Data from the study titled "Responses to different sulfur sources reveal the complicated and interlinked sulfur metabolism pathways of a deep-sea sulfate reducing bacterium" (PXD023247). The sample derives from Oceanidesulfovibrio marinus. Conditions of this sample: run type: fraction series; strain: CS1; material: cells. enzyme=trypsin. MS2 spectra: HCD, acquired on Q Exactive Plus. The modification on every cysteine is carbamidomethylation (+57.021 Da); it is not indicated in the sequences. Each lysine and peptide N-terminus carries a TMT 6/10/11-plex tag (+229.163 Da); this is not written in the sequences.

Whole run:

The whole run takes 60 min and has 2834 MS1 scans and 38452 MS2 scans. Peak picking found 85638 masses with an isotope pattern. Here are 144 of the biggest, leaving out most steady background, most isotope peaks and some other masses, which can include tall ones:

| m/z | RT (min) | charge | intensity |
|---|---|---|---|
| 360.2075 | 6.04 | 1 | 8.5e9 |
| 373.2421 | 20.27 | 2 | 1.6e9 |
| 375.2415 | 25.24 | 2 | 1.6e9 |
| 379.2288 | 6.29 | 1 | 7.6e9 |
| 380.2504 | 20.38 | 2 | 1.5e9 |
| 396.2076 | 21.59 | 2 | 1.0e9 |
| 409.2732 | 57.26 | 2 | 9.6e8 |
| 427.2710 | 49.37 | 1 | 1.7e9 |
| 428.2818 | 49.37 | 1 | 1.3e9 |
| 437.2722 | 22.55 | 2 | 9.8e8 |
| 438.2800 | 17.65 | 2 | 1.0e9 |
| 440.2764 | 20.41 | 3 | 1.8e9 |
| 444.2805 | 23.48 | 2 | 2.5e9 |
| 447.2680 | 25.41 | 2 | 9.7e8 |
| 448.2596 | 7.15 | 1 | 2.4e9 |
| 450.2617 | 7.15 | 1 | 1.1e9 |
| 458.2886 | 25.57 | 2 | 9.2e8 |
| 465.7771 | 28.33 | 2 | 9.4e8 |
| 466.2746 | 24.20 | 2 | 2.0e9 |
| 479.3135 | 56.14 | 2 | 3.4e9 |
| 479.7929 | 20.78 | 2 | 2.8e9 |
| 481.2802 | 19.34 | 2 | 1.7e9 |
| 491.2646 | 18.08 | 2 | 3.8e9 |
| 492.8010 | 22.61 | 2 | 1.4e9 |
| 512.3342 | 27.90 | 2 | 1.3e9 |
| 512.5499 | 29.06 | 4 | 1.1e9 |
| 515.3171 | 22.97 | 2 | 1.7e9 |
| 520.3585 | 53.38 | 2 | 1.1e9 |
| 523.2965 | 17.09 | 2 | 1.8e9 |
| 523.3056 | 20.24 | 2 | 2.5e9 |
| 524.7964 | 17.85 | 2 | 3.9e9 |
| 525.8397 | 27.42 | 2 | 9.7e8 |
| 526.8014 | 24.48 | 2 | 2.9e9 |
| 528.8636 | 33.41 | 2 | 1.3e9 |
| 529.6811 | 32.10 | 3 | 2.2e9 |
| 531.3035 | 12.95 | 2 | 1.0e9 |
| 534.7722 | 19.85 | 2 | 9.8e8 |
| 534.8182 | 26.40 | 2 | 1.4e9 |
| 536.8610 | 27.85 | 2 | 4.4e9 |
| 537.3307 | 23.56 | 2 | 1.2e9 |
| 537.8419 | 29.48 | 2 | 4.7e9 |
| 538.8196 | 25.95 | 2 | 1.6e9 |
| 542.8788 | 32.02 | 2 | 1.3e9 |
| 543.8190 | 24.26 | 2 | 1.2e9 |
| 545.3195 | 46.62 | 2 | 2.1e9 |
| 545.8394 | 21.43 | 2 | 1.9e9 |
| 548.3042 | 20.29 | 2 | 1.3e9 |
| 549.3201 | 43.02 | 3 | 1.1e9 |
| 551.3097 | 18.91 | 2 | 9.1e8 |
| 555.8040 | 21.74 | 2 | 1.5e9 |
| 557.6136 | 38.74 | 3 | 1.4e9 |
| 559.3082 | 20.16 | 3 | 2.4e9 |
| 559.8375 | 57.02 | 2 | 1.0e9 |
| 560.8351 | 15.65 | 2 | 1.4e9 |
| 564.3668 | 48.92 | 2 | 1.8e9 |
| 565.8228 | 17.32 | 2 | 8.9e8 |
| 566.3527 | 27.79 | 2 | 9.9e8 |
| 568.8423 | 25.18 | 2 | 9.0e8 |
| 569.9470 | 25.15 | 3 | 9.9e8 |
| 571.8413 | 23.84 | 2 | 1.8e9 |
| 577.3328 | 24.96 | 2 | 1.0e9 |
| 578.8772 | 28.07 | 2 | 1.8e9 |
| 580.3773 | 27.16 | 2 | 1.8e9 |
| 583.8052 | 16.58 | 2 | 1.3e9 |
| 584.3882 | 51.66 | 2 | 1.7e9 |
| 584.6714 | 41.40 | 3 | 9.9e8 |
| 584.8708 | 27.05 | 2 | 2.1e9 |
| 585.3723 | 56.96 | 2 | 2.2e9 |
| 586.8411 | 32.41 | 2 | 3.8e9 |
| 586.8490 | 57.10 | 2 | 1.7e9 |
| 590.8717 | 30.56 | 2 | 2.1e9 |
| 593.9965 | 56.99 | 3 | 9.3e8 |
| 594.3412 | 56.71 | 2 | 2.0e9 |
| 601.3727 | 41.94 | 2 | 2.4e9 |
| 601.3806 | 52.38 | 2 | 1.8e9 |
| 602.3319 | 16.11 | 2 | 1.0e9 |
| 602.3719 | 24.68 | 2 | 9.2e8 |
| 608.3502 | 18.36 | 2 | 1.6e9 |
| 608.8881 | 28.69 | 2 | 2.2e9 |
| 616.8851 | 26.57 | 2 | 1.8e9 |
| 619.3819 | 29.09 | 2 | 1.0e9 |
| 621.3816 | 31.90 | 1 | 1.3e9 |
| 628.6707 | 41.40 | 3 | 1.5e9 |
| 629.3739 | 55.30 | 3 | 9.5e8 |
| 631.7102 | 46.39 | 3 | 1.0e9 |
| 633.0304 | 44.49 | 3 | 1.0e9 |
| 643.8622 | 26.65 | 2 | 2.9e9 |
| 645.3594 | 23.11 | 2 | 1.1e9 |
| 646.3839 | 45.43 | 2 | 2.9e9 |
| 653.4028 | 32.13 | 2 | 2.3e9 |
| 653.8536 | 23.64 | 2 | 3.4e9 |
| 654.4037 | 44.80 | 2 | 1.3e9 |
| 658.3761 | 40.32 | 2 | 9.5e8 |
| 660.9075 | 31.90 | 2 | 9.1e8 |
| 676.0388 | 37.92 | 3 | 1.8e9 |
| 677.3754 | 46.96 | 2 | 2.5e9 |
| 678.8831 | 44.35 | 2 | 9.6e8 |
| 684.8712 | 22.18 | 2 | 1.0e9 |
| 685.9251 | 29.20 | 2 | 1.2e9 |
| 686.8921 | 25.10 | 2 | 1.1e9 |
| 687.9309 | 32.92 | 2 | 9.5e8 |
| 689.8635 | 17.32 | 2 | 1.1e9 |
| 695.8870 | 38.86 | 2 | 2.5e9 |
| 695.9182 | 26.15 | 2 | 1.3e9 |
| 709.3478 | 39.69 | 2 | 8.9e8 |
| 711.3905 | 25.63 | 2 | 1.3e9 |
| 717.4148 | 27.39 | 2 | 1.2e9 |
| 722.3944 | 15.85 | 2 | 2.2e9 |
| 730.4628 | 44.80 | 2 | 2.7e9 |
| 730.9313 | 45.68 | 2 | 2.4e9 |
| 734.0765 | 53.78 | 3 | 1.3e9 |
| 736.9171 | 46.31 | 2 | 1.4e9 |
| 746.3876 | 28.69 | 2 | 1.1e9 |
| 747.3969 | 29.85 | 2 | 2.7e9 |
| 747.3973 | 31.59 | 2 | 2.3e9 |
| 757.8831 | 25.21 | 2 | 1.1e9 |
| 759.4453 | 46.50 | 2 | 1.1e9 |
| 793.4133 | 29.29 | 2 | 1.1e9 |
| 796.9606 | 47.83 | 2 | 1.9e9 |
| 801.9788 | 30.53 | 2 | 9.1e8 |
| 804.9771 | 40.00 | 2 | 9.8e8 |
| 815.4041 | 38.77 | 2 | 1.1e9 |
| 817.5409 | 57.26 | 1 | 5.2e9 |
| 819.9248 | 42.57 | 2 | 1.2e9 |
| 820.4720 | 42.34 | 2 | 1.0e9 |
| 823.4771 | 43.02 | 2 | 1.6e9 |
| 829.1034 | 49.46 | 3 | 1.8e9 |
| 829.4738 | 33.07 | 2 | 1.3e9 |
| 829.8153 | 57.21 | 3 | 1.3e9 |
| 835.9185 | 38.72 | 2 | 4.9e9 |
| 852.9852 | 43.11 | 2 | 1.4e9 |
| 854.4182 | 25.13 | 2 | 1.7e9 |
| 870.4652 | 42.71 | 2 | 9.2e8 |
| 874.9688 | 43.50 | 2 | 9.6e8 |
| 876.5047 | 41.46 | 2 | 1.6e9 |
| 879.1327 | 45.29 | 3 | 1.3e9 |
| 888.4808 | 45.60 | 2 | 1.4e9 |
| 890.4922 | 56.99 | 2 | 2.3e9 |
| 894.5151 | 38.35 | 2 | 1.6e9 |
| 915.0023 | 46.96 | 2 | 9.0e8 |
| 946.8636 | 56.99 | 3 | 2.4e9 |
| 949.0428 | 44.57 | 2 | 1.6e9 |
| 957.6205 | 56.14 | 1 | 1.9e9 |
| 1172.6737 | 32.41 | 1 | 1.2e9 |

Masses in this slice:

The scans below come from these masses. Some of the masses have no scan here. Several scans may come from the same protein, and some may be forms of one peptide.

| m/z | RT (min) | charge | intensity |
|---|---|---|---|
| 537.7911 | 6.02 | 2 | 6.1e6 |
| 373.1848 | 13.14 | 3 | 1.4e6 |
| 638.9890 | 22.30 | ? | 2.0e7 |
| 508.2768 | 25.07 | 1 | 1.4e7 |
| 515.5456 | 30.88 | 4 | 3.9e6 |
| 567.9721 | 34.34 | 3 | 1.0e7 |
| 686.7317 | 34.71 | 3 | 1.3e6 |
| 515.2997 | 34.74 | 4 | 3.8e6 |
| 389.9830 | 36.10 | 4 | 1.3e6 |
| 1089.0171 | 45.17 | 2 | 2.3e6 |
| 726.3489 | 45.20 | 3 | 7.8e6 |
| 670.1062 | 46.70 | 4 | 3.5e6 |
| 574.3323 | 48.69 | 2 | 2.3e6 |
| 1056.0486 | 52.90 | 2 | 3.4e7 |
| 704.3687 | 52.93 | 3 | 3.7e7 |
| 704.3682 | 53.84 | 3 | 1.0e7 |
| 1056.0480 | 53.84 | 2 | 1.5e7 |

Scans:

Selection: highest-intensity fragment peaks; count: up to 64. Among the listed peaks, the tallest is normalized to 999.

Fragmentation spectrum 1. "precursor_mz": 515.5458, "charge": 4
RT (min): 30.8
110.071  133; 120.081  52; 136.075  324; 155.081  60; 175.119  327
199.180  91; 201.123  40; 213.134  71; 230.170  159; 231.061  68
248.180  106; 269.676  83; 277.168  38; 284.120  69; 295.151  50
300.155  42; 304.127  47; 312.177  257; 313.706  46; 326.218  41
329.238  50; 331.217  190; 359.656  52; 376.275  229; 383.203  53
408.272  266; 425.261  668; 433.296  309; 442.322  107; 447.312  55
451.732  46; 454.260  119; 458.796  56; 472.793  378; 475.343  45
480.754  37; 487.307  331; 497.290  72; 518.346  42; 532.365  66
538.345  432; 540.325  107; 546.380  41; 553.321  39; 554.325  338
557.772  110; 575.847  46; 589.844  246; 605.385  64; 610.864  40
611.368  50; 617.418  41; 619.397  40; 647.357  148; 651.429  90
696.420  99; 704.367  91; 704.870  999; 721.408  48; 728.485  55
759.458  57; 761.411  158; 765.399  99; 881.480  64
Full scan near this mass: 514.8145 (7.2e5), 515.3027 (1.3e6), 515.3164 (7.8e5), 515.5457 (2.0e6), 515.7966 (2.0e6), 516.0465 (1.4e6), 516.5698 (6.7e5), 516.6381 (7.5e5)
Plausible peptides:
1. KLDEYAN(+0.98)DIIIHR (confidence 99%)
Fragment annotation: 110.071: immonium H | 136.075: immonium Y | 175.119: y1 | 213.134: y3++ | 230.170: tag ion | 231.061: internal-N(+0.98)D | 269.676: y4++ | 295.151: y2-NH3 | 312.177: y2 | 326.218: y5++ | 408.272: b3++ | 425.261: y3 | 472.793: b4++ | 538.345: y4 | 554.325: b5++ | 589.844: b6++ | 647.357: b7++ | 651.429: y5 | 704.870: b8++ | 761.411: b9++ | 881.480: y7

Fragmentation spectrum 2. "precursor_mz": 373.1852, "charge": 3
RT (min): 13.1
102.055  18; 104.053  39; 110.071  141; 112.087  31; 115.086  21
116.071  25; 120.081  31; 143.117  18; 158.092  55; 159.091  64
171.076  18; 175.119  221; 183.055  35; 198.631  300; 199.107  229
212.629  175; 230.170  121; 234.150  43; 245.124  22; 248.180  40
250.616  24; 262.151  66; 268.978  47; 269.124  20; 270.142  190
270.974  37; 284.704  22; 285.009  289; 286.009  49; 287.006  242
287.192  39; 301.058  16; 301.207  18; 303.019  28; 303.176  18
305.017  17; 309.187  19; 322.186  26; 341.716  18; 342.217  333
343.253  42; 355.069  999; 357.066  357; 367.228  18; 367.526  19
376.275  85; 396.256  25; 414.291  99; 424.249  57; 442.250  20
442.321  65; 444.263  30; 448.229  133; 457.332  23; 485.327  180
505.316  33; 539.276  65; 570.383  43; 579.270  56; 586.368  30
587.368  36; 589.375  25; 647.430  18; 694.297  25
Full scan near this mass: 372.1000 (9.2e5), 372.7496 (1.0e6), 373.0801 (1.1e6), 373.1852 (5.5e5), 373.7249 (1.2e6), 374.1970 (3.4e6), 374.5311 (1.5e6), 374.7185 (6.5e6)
Plausible peptides:
1. GHDMWSR (confidence 99%)
Fragment annotation: 104.053: immonium M | 110.071: immonium H | 112.087: immonium R-NH3 | 158.092: y1-NH3 | 159.091: immonium W | 175.119: y1 | 212.629: b2++ | 230.170: tag ion | 245.124: y2-NH3 | 262.151: y2 | 270.142: b3++ | 287.192: b1 | 396.256: a2 | 424.249: b2 | 448.229: y3 | 539.276: b3 | 579.270: y4 | 694.297: y5

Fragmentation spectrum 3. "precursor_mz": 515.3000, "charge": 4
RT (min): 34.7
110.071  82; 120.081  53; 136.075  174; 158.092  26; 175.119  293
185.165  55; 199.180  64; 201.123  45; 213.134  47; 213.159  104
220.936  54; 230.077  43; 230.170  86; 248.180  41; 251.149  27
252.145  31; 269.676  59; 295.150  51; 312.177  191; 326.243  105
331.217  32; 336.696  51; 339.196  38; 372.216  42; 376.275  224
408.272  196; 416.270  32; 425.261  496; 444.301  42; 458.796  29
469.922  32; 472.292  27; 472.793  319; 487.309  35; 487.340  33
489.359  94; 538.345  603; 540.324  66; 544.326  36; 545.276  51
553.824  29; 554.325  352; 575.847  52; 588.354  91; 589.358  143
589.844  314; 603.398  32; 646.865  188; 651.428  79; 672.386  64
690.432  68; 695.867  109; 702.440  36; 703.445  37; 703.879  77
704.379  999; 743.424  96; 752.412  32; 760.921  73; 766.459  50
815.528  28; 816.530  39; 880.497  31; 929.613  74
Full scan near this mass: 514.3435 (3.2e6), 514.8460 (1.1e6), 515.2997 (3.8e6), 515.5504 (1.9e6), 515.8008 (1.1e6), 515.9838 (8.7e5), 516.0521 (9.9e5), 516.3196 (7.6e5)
Relative to scan 1, this peptide measures about 0.98 Da lighter. The peaks in common include scan 1's b6++, y1, y2, y3, y3++, y4, y4++ and y5. Shifted by that mass, divided by the ion's charge: that scan's b7++ to 646.865, b8++ to 704.379, b9++ to 760.921, y7 to 880.497.
Plausible peptides:
1. KLDEYANDIIIHR (confidence 99%)
Fragment annotation: 110.071: immonium H | 136.075: immonium Y | 158.092: y1-NH3 | 175.119: y1 | 213.134: y3++ | 230.077: internal-ND | 230.170: tag ion | 251.149: internal-IH | 269.676: y4++ | 295.150: y2-NH3 | 312.177: y2 | 408.272: b3++ | 425.261: y3 | 472.793: b4++ | 538.345: y4 | 554.325: b5++ | 589.844: b6++ | 646.865: b7++ | 651.428: y5 | 695.867: b8-NH3++ | 704.379: b8++ | 752.412: b9-NH3++ | 760.921: b9++ | 766.459: y6 | 880.497: y7

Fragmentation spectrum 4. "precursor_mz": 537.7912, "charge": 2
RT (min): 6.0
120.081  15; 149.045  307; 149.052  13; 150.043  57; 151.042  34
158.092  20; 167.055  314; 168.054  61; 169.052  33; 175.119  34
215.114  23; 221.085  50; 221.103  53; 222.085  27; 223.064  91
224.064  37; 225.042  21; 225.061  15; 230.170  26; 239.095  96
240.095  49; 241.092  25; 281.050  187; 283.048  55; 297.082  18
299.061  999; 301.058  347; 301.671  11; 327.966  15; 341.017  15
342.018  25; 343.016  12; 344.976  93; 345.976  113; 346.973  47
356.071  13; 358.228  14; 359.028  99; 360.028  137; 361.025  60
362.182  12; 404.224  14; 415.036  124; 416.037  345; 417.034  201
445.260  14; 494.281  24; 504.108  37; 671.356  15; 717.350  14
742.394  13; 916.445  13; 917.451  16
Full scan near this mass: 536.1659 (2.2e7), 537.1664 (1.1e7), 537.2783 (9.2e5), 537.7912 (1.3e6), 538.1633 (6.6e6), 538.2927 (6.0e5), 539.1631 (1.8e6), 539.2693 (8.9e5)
Plausible peptides:
1. QSPEATGR (confidence 90%)
Fragment annotation: 158.092: y1-NH3 | 175.119: y1 | 215.114: y2-NH3 | 230.170: tag ion | 358.228: b1 | 404.224: y4 | 445.260: b2 | 671.356: b4 | 717.350: y7 | 742.394: b5

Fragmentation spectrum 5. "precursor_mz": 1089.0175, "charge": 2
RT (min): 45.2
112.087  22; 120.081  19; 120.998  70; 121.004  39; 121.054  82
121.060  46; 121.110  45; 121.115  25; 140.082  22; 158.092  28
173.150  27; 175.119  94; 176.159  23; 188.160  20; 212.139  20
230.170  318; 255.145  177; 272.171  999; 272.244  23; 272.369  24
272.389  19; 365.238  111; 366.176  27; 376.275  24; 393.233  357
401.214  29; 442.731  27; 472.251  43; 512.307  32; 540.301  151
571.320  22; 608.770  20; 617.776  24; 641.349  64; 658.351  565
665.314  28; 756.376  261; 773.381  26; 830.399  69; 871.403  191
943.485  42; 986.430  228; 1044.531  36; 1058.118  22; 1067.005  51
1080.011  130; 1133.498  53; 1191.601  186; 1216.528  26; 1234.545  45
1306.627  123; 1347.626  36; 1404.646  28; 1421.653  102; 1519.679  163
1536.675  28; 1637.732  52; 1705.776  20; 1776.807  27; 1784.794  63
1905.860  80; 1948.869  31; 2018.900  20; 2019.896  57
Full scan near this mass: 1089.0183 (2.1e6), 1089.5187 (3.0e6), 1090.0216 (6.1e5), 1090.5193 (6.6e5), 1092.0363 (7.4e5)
Plausible peptides:
1. YFTDDDFTLGDSVAEPR (confidence 99%)
Fragment annotation: 112.087: immonium R-NH3 | 120.081: immonium F | 158.092: y1-NH3 | 175.119: y1 | 230.170: tag ion | 255.145: y2-NH3 | 272.171: y2 | 365.238: a1 | 393.233: b1 | 401.214: y3 | 472.251: y4 | 512.307: a2 | 540.301: b2 | 571.320: y5 | 641.349: b3 | 658.351: y6 | 756.376: b4 | 773.381: y7 | 830.399: y8 | 871.403: b5 | 943.485: y9 | 986.430: b6 | 1044.531: y10 | 1080.011: parent-H2O++ | 1133.498: b7 | 1191.601: y11 | 1216.528: b8-H2O | 1234.545: b8 | 1306.627: y12 | 1347.626: b9 | 1404.646: b10 | 1421.653: y13 | 1519.679: b11 | 1536.675: y14 | 1637.732: y15 | 1705.776: b13 | 1776.807: b14 | 1784.794: y16 | 1905.860: b15

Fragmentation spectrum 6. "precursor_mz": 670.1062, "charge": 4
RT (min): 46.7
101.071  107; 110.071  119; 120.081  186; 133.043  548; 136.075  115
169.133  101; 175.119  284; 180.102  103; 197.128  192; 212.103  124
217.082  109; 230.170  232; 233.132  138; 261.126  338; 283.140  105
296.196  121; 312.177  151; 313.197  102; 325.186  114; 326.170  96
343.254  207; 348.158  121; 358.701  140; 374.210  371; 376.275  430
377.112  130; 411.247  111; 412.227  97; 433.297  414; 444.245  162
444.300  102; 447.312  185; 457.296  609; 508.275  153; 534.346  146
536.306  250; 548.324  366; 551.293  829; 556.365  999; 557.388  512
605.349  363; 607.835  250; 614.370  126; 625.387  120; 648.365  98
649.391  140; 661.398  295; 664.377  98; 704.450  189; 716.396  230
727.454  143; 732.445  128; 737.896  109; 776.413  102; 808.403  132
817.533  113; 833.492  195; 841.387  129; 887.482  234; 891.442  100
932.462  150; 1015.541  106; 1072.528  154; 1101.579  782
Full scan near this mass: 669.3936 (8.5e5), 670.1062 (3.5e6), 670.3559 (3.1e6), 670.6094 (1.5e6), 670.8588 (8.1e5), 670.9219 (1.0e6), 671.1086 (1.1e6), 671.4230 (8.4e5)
Plausible peptides:
1. VGAVCTDASLM(+15.99)LLPLDDHLVHR (confidence 99%)
Fragment annotation: 110.071: immonium H | 133.043: immonium C(cam) | 175.119: y1 | 230.170: tag ion | 312.177: y2 | 326.170: internal-PLD | 348.158: internal-SLM(+15.99) | 374.210: internal-LM(+15.99)L | 377.112: internal-CTD | 411.247: y3 | 457.296: b3 | 551.293: y9++ | 556.365: b4 | 607.835: y10++ | 664.377: y11++ | 716.396: b5 | 737.896: y12++ | 776.413: y6 | 891.442: y7 | 932.462: b7 | 1072.528: b9-H2O | 1101.579: y9

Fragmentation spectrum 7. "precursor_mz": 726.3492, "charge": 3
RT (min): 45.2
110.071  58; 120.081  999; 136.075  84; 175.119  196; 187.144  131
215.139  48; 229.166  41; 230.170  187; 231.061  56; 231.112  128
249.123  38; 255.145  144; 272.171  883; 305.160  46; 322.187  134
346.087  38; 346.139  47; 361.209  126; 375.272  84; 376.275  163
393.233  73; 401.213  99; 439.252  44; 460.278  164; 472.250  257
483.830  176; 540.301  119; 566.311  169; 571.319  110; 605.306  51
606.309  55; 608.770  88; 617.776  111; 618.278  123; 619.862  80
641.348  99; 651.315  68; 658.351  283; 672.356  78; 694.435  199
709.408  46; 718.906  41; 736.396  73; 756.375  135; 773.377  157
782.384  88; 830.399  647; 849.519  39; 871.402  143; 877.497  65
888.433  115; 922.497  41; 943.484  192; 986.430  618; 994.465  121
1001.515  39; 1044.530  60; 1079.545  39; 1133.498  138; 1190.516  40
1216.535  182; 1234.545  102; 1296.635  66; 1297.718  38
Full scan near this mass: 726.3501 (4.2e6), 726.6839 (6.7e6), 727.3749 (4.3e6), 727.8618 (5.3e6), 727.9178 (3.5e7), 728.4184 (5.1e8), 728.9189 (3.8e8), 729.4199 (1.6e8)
Same neutral mass as scan 5, in a different charge state and at about the same time. Shared peaks include scan 5's y3, y4, y5, y6, y7, y8, y9 and y10.
Plausible peptides:
1. YFTDDDFTLGDSVAEPR (confidence 99%)
Fragment annotation: 120.081: immonium F | 136.075: immonium Y | 175.119: y1 | 187.144: internal-TL-CO | 215.139: internal-TL | 230.170: tag ion | 231.061: internal-DD | 231.112: internal-FT-H2O | 249.123: internal-FT | 255.145: y2-NH3 | 272.171: y2 | 346.087: internal-DDD | 393.233: b1 | 401.213: y3 | 472.250: y4 | 540.301: b2 | 571.319: y5 | 641.348: b3 | 658.351: y6 | 756.375: b4 | 773.377: y7 | 830.399: y8 | 871.402: b5 | 943.484: y9 | 986.430: b6 | 1044.530: y10 | 1133.498: b7 | 1216.535: b8-H2O | 1234.545: b8

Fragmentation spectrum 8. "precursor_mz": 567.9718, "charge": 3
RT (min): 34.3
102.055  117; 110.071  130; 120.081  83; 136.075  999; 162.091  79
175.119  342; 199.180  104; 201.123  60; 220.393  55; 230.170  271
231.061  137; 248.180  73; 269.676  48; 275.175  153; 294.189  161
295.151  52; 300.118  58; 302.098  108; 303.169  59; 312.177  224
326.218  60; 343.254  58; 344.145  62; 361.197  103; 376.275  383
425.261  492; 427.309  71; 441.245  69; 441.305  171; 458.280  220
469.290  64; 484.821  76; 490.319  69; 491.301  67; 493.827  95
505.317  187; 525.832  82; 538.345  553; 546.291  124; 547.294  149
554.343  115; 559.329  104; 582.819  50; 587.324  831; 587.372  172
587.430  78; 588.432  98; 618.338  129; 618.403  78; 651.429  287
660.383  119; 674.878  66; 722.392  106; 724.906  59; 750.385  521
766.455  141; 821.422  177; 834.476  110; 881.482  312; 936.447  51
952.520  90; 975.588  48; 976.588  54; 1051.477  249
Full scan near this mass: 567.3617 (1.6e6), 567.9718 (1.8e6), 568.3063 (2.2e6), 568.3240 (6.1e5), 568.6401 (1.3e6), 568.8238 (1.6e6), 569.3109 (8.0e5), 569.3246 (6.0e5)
Relative to scan 1, the neutral mass is about 357.26 Da lighter. The peaks in common include scan 1's y1, y2, y3, y4, y4++, y5, y5++ and y7.
Plausible peptides:
1. LDEYAN(+0.98)DIIIHR (confidence 99%)
Fragment annotation: 102.055: immonium E | 110.071: immonium H | 136.075: immonium Y | 175.119: y1 | 230.170: tag ion | 231.061: internal-N(+0.98)D | 269.676: y4++ | 295.151: y2-NH3 | 302.098: internal-AN(+0.98)D | 312.177: y2 | 326.218: y5++ | 343.254: b1 | 344.145: internal-N(+0.98)DI | 425.261: y3 | 441.245: y7++ | 458.280: b2 | 538.345: y4 | 559.329: a3 | 587.324: b3 | 651.429: y5 | 722.392: a4 | 750.385: b4 | 766.455: y6 | 821.422: b5 | 881.482: y7 | 936.447: b6 | 952.520: y8 | 1051.477: b7

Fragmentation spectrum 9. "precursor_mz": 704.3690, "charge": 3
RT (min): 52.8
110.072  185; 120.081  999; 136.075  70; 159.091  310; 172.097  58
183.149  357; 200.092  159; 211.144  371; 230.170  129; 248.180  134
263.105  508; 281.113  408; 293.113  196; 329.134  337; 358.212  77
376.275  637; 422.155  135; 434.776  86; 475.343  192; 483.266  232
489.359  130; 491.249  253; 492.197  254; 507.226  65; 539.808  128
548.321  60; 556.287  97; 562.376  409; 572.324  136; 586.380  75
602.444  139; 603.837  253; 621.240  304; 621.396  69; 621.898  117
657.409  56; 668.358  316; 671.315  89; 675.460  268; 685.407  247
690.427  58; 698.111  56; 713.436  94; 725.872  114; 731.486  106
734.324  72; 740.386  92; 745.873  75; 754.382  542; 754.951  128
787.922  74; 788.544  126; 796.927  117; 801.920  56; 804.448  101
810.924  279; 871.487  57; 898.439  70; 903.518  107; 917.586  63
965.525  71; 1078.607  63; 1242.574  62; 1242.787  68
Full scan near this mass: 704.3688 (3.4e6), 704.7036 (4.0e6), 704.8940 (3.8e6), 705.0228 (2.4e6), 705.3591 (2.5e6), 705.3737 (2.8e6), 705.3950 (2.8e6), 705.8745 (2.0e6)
Plausible peptides:
1. ELLQHDLQEN(+0.98)GIPLFD (confidence 98%)
Fragment annotation: 110.072: immonium H | 120.081: immonium F | 230.170: tag ion | 263.105: y2-H2O | 281.113: y2 | 358.212: internal-PLF | 483.266: b6++ | 491.249: y4 | 539.808: b7++ | 603.837: b8++ | 668.358: b9++ | 713.436: b4 | 725.872: b10++ | 745.873: b11-NH3++ | 754.382: b11++ | 801.920: b12-H2O++ | 810.924: b12++ | 965.525: b6 | 1078.607: b7

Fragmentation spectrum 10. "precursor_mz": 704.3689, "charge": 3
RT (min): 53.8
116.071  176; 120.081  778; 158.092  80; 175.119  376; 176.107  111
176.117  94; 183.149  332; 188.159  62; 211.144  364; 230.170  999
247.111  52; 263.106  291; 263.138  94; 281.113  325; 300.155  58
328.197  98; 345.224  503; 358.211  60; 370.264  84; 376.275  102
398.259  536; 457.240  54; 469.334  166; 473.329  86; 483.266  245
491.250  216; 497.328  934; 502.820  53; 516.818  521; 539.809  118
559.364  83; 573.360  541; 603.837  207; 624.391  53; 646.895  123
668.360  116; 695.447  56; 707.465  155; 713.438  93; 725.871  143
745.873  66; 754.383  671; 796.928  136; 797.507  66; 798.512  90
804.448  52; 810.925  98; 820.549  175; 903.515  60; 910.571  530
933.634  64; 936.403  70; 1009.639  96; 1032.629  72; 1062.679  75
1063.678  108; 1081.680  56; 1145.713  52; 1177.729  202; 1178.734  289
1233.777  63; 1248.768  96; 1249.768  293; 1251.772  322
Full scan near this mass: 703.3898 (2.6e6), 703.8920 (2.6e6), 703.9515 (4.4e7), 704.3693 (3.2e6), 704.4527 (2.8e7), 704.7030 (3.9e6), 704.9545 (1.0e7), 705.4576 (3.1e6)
The same precursor as scan 9. Shared peaks include scan 9's b7++, b8++, b9++, b10++, b11++, b12++, y2 and y4.
Plausible peptides:
1. ELLQHDLQEN(+0.98)GIPLFD (confidence 98%)
Fragment annotation: 120.081: immonium F | 230.170: tag ion | 263.106: y2-H2O | 281.113: y2 | 358.211: internal-PLF | 483.266: b6++ | 491.250: y4 | 539.809: b7++ | 603.837: b8++ | 668.360: b9++ | 713.438: b4 | 725.871: b10++ | 745.873: b11-NH3++ | 754.383: b11++ | 810.925: b12++

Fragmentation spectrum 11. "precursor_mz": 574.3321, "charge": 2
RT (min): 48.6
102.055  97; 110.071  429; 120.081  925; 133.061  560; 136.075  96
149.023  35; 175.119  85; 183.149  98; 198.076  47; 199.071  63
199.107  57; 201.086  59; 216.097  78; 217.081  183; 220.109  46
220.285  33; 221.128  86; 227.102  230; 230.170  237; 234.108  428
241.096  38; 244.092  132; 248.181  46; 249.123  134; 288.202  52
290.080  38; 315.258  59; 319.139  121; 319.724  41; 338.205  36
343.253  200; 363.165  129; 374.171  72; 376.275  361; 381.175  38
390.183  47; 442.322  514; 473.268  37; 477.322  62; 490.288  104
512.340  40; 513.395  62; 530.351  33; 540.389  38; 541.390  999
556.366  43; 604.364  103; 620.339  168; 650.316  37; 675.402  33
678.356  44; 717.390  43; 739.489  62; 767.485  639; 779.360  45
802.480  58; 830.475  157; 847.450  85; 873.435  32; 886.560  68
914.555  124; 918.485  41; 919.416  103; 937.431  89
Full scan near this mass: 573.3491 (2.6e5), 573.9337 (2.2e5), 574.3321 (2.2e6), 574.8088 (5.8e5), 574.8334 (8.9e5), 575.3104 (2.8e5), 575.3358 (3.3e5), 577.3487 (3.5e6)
Plausible peptides:
1. LVVPEFTN (confidence 99%)
Fragment annotation: 102.055: immonium E | 120.081: immonium F | 133.061: y1 | 199.107: internal-PE-CO | 216.097: y2-H2O | 217.081: y2-NH3 | 221.128: internal-FT-CO | 227.102: internal-PE | 230.170: tag ion | 234.108: y2 | 249.123: internal-FT | 315.258: a1 | 343.253: b1 | 363.165: y3-H2O | 374.171: internal-PEF | 381.175: y3 | 442.322: b2 | 513.395: a3 | 541.390: b3 | 739.489: a5 | 767.485: b5 | 886.560: a6 | 914.555: b6

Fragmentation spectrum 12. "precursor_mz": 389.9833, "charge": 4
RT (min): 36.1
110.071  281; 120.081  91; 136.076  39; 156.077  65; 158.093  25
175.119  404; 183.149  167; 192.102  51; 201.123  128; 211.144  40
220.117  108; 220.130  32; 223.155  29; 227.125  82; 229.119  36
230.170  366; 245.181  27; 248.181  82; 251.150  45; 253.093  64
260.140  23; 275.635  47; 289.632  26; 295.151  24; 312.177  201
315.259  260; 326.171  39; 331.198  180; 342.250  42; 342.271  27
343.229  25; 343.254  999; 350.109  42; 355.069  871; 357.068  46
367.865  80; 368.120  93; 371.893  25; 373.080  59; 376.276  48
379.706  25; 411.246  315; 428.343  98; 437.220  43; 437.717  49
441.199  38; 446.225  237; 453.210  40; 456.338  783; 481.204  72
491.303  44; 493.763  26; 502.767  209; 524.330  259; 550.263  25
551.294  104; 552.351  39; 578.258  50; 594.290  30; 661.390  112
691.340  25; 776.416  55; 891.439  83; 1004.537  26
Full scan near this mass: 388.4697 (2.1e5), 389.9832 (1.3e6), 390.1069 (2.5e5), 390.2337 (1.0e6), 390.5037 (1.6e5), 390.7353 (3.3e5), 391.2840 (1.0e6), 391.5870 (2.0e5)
Relative to scan 6, the neutral mass is about 1120.49 Da lighter. The peaks in common include that scan's y1, y2, y3, y6, y7 and y9++.
Plausible peptides:
1. LLPLDDHLVHR (confidence 99%)
Fragment annotation: 110.071: immonium H | 158.093: y1-NH3 | 175.119: y1 | 183.149: internal-LP-CO | 201.123: internal-LD-CO | 211.144: internal-LP | 223.155: internal-HL-CO | 229.119: internal-LD | 230.170: tag ion | 251.150: internal-HL | 253.093: internal-DH | 295.151: y2-NH3 | 312.177: y2 | 315.259: a1 | 326.171: internal-PLD | 331.198: y5++ | 343.254: b1 | 367.865: y9+++ | 368.120: internal-DDH | 379.706: y6-H2O++ | 411.246: y3 | 428.343: a2 | 437.220: y7-H2O++ | 441.199: internal-PLDD | 446.225: y7++ | 456.338: b2 | 481.204: internal-LDDH | 493.763: y8-H2O++ | 502.767: y8++ | 524.330: y4 | 551.294: y9++ | 578.258: internal-PLDDH | 661.390: y5 | 691.340: internal-PLDDHL | 776.416: y6 | 891.439: y7

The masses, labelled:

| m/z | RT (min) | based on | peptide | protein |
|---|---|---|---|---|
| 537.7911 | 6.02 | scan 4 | QSPEATGR | fbp |
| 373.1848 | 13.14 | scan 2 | GHDMWSR | phosphoribulokinase (A0ABX6NI04) |
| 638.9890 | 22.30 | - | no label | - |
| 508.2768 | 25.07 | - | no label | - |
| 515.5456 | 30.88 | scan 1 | KLDEYAN(+0.98)DIIIHR | fbp |
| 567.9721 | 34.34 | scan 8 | LDEYAN(+0.98)DIIIHR | fbp |
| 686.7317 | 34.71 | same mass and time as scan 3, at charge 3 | KLDEYANDIIIHR | fbp |
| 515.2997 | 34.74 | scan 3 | KLDEYANDIIIHR | fbp |
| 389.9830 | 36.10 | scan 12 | LLPLDDHLVHR | Aminodeoxychorismate lyase (A0ABX6NFM4) |
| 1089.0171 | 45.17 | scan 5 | YFTDDDFTLGDSVAEPR | phosphoribulokinase (A0ABX6NI04) |
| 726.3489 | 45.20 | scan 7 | YFTDDDFTLGDSVAEPR | phosphoribulokinase (A0ABX6NI04) |
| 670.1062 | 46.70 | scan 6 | VGAVCTDASLM(+15.99)LLPLDDHLVHR | Aminodeoxychorismate lyase (A0ABX6NFM4) |
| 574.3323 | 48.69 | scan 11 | LVVPEFTN | Aminodeoxychorismate lyase (A0ABX6NFM4) |
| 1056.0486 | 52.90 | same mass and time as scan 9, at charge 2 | ELLQHDLQEN(+0.98)GIPLFD | Aminodeoxychorismate lyase (A0ABX6NFM4) |
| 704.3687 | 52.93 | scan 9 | ELLQHDLQEN(+0.98)GIPLFD | Aminodeoxychorismate lyase (A0ABX6NFM4) |
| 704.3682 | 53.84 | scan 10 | ELLQHDLQEN(+0.98)GIPLFD | Aminodeoxychorismate lyase (A0ABX6NFM4) |
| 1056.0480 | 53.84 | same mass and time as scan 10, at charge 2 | ELLQHDLQEN(+0.98)GIPLFD | Aminodeoxychorismate lyase (A0ABX6NFM4) |

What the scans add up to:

- Scans 1, 3, 4 and 8: 3 peptides of Fructose-1,6-bisphosphatase class 1 (fbp, A0A6P1ZK35). These scans cover residues 19-26 and 69-81 of its 341 residues.
- Scans 2, 5 and 7: 2 peptides of phosphoribulokinase (E8L03_15670, A0ABX6NI04). These scans cover residues 491-497 and 625-641 of its 740 residues.
- Scans 6, 9, 10, 11 and 12: 4 peptides of Aminodeoxychorismate lyase (E8L03_08820, A0ABX6NFM4). These scans cover residues 34-55, 224-231 and 301-316 of its 316 residues.